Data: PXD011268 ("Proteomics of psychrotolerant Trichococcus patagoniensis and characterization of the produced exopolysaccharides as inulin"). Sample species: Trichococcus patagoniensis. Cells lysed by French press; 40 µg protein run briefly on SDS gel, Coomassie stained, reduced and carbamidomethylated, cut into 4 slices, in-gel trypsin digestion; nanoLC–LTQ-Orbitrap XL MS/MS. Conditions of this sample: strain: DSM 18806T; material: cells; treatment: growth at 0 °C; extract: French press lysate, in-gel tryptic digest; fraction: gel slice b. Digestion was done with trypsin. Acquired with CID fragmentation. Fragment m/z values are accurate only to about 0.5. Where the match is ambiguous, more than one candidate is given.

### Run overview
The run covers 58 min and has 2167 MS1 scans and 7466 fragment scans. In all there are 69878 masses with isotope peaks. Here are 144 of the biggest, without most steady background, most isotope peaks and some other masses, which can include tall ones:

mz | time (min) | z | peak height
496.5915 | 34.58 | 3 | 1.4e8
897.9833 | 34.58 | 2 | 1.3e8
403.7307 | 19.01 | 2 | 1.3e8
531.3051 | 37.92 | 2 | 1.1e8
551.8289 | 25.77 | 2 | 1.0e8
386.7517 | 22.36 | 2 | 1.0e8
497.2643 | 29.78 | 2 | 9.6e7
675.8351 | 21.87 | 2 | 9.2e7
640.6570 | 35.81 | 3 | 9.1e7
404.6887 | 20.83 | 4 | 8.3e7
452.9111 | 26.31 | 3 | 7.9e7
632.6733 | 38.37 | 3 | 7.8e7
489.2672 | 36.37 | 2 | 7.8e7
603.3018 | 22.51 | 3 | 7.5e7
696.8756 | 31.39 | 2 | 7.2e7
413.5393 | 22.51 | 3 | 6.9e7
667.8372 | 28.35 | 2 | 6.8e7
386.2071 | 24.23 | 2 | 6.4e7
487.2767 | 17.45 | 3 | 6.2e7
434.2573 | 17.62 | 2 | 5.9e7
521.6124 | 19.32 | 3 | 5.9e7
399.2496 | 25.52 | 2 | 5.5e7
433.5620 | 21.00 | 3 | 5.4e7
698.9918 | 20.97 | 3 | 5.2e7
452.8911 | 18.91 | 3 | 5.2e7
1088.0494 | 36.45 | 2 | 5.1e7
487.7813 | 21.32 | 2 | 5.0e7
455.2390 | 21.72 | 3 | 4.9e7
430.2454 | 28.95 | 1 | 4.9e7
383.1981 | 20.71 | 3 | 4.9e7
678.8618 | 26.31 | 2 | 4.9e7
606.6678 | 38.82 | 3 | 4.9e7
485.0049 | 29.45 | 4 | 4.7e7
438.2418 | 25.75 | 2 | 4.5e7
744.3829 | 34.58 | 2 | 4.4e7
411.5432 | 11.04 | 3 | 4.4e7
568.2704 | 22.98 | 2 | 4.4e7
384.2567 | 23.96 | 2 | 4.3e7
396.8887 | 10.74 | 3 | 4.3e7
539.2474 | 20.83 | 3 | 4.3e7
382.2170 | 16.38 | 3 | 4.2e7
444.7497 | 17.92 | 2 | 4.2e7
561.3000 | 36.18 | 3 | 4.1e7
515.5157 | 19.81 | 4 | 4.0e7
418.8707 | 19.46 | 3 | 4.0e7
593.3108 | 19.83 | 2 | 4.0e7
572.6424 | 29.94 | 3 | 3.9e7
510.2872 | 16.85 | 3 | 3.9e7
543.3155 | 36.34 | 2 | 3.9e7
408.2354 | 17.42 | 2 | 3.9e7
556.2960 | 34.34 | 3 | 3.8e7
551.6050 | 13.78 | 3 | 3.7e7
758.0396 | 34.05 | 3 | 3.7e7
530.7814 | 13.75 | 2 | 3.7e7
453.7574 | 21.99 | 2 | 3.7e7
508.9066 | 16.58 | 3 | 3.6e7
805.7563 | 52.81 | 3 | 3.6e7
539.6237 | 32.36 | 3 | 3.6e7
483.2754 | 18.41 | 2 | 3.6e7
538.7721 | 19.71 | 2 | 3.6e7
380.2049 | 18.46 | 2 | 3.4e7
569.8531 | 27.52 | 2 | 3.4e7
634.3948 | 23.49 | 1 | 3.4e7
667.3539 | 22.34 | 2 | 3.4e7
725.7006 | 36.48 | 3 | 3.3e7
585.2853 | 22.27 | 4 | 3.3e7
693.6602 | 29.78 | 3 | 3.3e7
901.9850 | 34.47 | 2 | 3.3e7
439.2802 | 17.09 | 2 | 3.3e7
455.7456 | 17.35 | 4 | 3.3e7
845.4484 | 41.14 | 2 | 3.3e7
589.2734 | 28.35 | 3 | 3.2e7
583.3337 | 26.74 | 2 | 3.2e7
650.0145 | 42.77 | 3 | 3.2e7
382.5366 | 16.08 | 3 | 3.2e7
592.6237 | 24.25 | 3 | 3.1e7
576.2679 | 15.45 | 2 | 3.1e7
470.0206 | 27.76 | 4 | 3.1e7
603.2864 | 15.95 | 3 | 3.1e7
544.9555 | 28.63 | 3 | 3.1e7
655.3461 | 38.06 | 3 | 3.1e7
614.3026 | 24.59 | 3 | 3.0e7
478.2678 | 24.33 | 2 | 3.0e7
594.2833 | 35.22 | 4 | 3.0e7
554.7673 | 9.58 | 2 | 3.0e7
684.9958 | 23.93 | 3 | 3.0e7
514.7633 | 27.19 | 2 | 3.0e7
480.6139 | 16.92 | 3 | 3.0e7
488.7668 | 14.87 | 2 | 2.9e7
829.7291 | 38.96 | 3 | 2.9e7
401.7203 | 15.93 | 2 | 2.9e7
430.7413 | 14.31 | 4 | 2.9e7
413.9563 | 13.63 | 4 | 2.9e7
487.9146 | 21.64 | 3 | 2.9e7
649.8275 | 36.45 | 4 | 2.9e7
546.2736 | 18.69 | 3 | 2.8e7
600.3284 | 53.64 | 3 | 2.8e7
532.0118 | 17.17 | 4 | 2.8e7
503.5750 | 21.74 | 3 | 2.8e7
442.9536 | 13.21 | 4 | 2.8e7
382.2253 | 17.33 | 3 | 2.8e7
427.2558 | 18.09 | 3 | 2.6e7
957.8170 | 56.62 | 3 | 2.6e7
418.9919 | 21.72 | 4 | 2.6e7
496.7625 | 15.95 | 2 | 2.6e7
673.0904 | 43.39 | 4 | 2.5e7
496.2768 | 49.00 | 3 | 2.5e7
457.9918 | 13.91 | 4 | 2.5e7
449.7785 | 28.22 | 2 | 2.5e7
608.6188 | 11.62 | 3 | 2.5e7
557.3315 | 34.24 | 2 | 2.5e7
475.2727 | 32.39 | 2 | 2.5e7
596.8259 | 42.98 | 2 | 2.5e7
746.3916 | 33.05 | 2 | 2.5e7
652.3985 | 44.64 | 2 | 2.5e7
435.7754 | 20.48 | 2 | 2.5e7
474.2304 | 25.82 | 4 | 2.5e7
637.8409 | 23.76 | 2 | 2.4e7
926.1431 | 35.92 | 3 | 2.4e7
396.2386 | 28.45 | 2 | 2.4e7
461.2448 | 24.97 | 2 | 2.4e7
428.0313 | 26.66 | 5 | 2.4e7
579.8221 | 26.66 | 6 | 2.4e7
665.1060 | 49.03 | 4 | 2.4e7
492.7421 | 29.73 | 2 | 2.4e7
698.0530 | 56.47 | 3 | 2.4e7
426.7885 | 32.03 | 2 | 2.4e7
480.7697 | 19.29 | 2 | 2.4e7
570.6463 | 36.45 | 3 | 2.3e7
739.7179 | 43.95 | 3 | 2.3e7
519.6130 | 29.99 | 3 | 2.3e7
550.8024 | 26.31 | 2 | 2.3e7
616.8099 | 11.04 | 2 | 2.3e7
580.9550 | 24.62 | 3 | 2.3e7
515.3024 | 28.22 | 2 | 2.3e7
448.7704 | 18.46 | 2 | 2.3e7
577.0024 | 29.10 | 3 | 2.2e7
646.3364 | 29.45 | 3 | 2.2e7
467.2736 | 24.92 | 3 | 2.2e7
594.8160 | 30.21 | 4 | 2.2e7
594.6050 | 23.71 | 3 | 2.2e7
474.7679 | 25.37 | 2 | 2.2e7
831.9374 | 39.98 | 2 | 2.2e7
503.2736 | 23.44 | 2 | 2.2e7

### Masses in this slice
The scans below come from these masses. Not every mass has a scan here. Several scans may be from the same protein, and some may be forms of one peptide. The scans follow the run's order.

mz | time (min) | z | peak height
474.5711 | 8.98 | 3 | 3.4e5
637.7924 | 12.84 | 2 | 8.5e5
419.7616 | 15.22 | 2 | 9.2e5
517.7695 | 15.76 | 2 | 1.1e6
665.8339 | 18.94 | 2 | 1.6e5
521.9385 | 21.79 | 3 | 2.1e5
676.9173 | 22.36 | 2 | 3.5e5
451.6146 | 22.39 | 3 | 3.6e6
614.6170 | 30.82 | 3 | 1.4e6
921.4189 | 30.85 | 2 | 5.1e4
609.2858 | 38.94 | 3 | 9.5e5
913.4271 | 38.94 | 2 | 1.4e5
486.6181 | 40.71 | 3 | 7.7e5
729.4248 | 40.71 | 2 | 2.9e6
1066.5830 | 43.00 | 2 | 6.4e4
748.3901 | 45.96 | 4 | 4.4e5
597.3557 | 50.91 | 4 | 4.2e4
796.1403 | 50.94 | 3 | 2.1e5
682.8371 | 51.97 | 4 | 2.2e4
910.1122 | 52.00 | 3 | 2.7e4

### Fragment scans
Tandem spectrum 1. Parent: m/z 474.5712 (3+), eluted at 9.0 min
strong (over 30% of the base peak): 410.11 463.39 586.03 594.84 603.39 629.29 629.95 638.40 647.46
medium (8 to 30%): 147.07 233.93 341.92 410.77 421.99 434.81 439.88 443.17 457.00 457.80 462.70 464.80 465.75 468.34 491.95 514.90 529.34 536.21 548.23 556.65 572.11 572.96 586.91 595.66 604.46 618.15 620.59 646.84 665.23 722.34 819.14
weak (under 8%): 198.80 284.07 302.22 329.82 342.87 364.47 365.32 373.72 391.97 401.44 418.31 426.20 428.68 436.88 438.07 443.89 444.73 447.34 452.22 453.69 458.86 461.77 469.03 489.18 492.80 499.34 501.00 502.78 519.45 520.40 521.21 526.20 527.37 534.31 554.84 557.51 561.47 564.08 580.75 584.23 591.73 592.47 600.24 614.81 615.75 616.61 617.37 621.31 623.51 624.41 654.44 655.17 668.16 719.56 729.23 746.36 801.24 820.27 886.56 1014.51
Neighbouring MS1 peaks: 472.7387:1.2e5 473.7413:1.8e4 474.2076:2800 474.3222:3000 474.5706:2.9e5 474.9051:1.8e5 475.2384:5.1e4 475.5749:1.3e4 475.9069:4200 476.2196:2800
Peak identities:
mz,ion
147.07,y1
233.93,y2 or a2
341.92,b6-18^2
410.11,y8^2
418.31,b3
421.99,y4
434.81,b8-18^2
491.95,b9-18^2
502.78,y10^2
529.34,b10^2
536.21,y5
586.03,b11-18^2
594.84,b11^2
603.39,b5
604.46,b5+i
629.29,b12-18^2
638.40,b12^2
654.44,y12^2
665.23,y6
722.34,y7
886.56,b8
Rank 1: NFRGKPGENGMSK
Est. probability: 99%
Close rivals: none in contention

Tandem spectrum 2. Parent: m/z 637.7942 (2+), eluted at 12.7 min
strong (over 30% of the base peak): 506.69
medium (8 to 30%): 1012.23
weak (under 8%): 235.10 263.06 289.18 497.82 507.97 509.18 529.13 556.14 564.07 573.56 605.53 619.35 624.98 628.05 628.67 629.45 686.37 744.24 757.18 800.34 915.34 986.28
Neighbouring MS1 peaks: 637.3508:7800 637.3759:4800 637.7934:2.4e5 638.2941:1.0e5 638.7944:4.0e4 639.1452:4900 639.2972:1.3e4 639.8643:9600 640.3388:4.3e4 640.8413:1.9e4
Peak identities:
mz,ion
235.10,a2
289.18,y3
497.82,y12-18^2
506.69,y12^2
556.14,y13^2
1012.23,y12
Rank 1: YVPDGGPAGGDGGR
Est. probability: 99%
Close rivals: none in contention

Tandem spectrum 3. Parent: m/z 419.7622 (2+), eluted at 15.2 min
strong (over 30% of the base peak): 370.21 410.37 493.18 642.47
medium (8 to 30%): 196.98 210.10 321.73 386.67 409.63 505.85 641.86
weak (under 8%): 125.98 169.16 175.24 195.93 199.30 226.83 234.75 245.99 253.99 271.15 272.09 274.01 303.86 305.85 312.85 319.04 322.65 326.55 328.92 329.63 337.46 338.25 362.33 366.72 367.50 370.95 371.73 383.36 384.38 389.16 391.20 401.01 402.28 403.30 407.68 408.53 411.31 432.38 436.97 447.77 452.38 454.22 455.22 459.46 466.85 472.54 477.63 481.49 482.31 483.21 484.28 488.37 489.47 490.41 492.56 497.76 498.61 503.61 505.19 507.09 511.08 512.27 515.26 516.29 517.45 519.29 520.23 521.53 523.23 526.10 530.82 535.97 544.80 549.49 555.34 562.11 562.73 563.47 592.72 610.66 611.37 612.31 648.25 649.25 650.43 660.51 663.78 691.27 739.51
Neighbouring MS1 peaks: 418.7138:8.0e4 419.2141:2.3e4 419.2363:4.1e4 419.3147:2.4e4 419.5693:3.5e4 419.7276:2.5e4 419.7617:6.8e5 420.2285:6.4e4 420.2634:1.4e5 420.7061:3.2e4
Peak identities:
mz,ion
169.16,a2
175.24,y1
196.98,b2
321.73,y6^2
370.21,y7^2
410.37,precursor-18^2
488.37,y4
642.47,y6
739.51,y7
Rank 1: VPPGTIVR
Est. probability: 95%
Close rivals: none in contention

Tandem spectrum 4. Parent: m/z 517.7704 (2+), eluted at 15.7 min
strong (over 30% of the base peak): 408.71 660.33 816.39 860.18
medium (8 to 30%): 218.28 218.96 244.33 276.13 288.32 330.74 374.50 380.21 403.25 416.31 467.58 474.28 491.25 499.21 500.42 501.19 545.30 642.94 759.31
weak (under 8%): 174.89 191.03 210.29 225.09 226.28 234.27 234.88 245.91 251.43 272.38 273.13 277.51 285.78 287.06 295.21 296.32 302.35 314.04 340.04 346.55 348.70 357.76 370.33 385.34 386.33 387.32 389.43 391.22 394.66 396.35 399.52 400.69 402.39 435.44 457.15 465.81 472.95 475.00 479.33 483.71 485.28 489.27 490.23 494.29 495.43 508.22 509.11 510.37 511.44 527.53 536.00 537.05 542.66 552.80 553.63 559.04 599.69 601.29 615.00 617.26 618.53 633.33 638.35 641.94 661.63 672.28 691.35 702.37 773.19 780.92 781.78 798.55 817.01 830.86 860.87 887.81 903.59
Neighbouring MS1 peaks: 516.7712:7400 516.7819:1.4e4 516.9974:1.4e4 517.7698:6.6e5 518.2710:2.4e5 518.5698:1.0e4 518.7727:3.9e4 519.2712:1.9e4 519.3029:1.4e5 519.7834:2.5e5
Peak identities:
mz,ion
191.03,a2
218.96,b2
276.13,b3
288.32,y2
330.74,y5^2
380.21,y6^2
408.71,y7^2
416.31,y3
474.28,y8^2
545.30,y4
660.33,y5
759.31,y6
816.39,y7
860.18,b8
Rank 1: SMGVDEKLR
Est. probability: 99%
Close rivals: none in contention

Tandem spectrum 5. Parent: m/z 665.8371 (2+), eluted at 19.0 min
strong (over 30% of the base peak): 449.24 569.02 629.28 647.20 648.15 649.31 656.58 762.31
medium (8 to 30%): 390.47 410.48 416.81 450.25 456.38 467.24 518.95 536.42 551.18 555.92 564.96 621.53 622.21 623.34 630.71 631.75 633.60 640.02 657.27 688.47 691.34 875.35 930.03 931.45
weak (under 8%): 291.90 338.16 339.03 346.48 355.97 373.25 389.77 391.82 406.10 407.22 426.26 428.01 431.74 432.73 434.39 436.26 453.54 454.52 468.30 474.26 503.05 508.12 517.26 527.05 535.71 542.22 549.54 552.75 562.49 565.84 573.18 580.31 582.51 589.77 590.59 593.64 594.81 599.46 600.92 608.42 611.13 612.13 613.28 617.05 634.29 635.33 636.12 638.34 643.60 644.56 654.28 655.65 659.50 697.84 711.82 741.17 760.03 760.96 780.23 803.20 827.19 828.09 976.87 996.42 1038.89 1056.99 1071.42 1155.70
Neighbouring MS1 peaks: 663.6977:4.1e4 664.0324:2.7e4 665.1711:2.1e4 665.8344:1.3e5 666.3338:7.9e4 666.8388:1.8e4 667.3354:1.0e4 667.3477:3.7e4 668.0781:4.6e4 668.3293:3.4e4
Peak identities:
mz,ion
503.05,y4
536.42,y10^2
551.18,b6-18
555.92,y11-18^2
564.96,y11^2
569.02,b6
573.18,y5-17
622.21,b7-18
623.34,b7-18+i
640.02,b7
656.58,precursor-18^2
691.34,y6
741.17,b8
762.31,y7
875.35,y8
1071.42,y10
Rank 1: DSGPVLATSNDVR
Est. probability: 99%
Close rivals: none in contention

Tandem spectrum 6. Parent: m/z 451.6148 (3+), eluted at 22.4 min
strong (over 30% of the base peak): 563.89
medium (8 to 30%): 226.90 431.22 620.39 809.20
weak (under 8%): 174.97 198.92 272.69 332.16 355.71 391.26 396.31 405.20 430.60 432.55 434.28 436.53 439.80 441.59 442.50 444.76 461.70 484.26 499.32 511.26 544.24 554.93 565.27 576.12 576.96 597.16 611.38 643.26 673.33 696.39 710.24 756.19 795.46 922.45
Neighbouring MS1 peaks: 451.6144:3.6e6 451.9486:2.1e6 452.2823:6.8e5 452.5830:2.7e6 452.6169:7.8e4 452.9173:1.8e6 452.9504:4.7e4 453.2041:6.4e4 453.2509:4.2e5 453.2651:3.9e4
Peak identities:
mz,ion
198.92,a2
226.90,b2
272.69,y5^2
332.16,y3
355.71,b6^2
396.31,b7-18^2
405.20,b7^2
431.22,y4
461.70,b8^2
499.32,y9^2
511.26,b9^2
544.24,y5
554.93,y10-18^2
563.89,y10^2
620.39,y11^2
643.26,y6
710.24,b6
809.20,b7
922.45,b8
Rank 1: LLERPTVIVANK
Est. probability: 99%
Close rivals: none in contention

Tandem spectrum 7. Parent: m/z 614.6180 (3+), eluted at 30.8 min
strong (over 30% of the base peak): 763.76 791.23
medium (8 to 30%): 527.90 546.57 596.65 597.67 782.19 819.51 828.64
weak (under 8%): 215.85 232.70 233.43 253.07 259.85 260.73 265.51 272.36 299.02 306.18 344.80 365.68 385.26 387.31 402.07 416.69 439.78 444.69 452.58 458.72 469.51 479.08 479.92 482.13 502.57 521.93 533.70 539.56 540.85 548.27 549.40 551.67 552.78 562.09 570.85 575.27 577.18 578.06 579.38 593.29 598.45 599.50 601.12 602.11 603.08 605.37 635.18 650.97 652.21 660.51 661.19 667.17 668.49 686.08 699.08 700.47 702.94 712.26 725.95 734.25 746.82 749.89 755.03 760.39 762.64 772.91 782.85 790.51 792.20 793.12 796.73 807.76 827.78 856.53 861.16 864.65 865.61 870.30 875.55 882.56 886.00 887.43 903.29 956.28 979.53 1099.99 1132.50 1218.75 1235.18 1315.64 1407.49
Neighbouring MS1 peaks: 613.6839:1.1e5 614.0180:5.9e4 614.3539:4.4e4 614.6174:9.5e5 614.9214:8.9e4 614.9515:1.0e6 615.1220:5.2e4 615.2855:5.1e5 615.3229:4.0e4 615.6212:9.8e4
Peak identities:
mz,ion
527.90,y13^3
546.57,b9^2
605.37,b5-18
712.26,b12^2
734.25,y12^2
782.19,y13-18^2
791.23,y13^2
Rank 1: LFNM[Oxidation]TNFAHDESIMR
Est. probability: 99%
Close rivals: none in contention

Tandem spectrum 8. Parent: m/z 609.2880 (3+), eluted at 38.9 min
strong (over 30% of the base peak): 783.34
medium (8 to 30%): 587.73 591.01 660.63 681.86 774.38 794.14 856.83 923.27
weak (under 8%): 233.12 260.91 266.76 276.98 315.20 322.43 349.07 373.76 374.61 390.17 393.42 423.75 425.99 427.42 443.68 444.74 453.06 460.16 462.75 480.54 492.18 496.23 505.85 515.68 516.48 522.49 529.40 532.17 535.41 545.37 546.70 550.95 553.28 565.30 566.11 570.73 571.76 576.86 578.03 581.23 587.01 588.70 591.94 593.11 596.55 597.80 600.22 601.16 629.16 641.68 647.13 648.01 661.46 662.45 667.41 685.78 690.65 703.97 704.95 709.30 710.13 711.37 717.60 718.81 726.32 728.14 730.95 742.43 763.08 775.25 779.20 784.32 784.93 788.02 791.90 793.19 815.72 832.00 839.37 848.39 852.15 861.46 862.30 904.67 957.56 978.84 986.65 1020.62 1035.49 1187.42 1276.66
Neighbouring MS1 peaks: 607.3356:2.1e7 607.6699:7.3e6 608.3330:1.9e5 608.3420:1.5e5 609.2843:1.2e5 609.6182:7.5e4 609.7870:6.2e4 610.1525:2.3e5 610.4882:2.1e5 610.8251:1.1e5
Peak identities:
mz,ion
233.12,a2
553.28,y9^2
587.73,b10-17^2 or b10-18^2
660.63,y11^2 or b11^2
726.32,y12^2
774.38,y13-18^2
783.34,y13^2
856.83,y14^2
Rank 1: LFNMTNFAHDESIMR
Est. probability: 98%
Close rivals: none in contention

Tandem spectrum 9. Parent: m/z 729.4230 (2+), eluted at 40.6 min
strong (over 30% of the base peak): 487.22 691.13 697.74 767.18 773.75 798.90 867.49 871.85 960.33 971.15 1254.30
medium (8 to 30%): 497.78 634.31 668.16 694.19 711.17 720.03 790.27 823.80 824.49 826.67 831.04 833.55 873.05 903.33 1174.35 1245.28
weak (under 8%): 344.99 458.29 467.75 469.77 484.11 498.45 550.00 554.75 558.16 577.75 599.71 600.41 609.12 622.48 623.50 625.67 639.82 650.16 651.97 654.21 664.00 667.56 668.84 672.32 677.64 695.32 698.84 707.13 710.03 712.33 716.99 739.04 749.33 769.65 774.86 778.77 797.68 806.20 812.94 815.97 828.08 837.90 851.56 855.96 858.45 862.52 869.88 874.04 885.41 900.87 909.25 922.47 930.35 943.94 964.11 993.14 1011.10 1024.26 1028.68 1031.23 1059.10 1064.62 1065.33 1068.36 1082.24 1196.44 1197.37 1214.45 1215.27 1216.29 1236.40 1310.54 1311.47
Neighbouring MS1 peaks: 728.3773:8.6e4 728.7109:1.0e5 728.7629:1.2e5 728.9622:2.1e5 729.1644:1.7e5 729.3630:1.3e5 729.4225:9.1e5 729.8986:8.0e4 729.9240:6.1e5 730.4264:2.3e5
Peak identities:
mz,ion
487.22,y5
634.31,y6
650.16,b7-18
668.16,b7
691.13,y7
720.03,precursor-18^2
749.33,b8-18
767.18,b8
790.27,y8
806.20,b9-18
824.49,b9
903.33,y9
960.33,y10
971.15,b10
1068.36,b11
1174.35,y12
1236.40,b13-18
1245.28,y13
1254.30,b13
1311.47,b14
Rank 1: VIADVGLVGFPSVGK
Est. probability: 99%
Close rivals: none in contention

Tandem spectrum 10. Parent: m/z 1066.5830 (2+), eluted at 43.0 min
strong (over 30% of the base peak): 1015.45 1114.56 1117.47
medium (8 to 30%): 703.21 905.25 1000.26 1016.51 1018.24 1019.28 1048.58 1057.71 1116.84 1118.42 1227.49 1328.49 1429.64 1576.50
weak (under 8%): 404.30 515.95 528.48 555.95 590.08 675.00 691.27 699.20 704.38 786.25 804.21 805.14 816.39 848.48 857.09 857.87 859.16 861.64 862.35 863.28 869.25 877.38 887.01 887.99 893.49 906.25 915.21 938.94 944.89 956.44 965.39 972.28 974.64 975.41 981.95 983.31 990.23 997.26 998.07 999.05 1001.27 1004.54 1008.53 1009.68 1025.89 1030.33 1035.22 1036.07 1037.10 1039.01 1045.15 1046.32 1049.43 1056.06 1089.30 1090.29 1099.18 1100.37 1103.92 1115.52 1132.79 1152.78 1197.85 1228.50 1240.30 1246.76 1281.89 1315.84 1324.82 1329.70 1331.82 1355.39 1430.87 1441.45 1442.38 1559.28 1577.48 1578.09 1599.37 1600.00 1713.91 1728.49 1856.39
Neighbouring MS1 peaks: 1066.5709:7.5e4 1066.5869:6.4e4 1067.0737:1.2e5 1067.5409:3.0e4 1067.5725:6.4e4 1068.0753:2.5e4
Peak identities:
mz,ion
555.95,b5
691.27,y6
703.21,b6
704.38,b6+i
905.25,b8
906.25,b8+i
938.94,y16^2
1000.26,b9-18
1001.27,b9-18+i
1015.45,y9
1016.51,y9+i
1018.24,b9
1019.28,b9+i
1057.71,precursor-18^2
1114.56,y10
1115.52,y10+i
1117.47,b10
1118.42,b10+i
1227.49,y11
1228.50,y11+i
1328.49,y12 or b12
1429.64,y13
1441.45,b13
1442.38,b13+i
1576.50,y14
1577.48,y14+i
1713.91,y15
Rank 1: IAAYHFTTLVPNLGMVQTR
Est. probability: 99%
Close rivals: none in contention

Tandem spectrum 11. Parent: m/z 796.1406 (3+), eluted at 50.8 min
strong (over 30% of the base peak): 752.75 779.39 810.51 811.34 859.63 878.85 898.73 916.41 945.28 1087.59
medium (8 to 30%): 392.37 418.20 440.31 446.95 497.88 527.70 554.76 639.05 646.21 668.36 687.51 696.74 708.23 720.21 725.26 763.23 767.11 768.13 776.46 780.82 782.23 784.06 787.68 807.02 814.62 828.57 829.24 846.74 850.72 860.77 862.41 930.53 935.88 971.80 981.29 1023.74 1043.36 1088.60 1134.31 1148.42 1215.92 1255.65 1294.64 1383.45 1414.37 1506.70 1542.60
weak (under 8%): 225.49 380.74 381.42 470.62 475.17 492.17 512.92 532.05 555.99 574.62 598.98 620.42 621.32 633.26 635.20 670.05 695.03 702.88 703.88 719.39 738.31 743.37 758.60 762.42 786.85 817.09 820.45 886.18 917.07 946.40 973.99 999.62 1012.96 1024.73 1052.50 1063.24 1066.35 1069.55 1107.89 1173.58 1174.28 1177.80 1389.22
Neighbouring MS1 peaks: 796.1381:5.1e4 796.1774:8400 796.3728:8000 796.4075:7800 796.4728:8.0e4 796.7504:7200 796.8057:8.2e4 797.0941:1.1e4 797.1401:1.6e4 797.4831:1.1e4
Peak identities:
mz,ion
440.31,y13^3
646.21,y6
668.36,b7
708.23,y14^2
782.23,y15^2
810.51,y16^2
814.62,b17^2
859.63,y17^2
916.41,y18^2
930.53,y9-17
945.28,y19^2
1087.59,y22^2
Rank 1: VIADVGLVGFPSVGKSTLLSIVSK
Est. probability: 99%
Close rivals: none in contention

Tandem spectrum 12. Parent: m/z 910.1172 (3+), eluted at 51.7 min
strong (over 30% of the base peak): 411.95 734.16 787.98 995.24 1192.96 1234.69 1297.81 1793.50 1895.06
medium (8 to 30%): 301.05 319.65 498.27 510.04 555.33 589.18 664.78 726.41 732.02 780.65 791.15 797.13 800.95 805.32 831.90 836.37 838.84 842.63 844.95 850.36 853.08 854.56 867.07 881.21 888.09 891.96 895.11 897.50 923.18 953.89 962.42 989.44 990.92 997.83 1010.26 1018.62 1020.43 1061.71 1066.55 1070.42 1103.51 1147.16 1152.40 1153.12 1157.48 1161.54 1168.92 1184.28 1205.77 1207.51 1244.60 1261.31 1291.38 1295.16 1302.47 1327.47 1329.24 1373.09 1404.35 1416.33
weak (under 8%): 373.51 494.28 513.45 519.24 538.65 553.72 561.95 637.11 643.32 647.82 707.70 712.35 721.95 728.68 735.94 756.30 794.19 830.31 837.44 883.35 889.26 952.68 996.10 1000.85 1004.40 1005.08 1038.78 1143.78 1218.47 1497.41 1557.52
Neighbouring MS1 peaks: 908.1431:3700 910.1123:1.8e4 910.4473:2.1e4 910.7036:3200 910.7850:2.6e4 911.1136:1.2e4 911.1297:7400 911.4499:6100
Peak identities:
mz,ion
301.05,b3
498.27,y8^2
734.16,y12^2 or y6
791.15,y13^2
805.32,b7
831.90,b14^2
881.21,y7
962.42,y16^2
995.24,y8
996.10,y8+i
997.83,b17^2
1020.43,b9
1066.55,y9
1157.48,y19^2
1161.54,b20^2
1205.77,y20-18^2
1234.69,y10-18
Rank 1: SNVNNYLTNQLTNWANM[Oxidation]NNVFLK
Est. probability: 99%
Close rivals: none in contention

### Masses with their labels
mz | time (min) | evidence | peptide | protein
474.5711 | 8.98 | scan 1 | NFRGKPGENGMSK | obg
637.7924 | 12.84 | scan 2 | YVPDGGPAGGDGGR | obg
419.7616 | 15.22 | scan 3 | VPPGTIVR | obg
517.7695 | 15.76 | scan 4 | SMGVDEKLR | obg
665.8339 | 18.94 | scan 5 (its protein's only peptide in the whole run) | DSGPVLATSNDVR | Exopolysaccharide biosynthesis polyprenyl glycosylphosphotransferase (A0A2T5IMJ7) (rests on one peptide)
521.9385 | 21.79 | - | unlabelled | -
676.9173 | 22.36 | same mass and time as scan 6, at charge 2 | LLERPTVIVANK | obg
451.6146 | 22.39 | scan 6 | LLERPTVIVANK | obg
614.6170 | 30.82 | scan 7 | LFNM[Oxidation]TNFAHDESIMR | obg
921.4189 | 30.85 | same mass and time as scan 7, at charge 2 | LFNM[Oxidation]TNFAHDESIMR | obg
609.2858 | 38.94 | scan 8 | LFNMTNFAHDESIMR | obg
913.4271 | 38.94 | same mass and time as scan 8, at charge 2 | LFNMTNFAHDESIMR | obg
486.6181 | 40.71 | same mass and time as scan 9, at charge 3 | VIADVGLVGFPSVGK | obg
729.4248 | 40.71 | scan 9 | VIADVGLVGFPSVGK | obg
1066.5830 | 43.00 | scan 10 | IAAYHFTTLVPNLGMVQTR | obg
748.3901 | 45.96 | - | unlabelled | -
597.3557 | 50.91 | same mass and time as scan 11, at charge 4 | VIADVGLVGFPSVGKSTLLSIVSK | obg
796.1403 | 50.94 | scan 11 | VIADVGLVGFPSVGKSTLLSIVSK | obg
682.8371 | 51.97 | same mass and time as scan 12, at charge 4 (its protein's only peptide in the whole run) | SNVNNYLTNQLTNWANM[Oxidation]NNVFLK | Cyclic-di-AMP phosphodiesterase (A0A2T5IIK3) (rests on one peptide)
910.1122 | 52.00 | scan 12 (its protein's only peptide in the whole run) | SNVNNYLTNQLTNWANM[Oxidation]NNVFLK | Cyclic-di-AMP phosphodiesterase (A0A2T5IIK3) (rests on one peptide)

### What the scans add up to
- Scans 1, 2, 3, 4, 6, 7, 8, 9, 10 and 11: 9 peptides of GTPase Obg (obg, A0A2T5IKC8). These scans cover residues 29-42, 65-77, 91-98, 159-182, 187-205, 274-285, 385-399 and 406-414 of its 435 residues.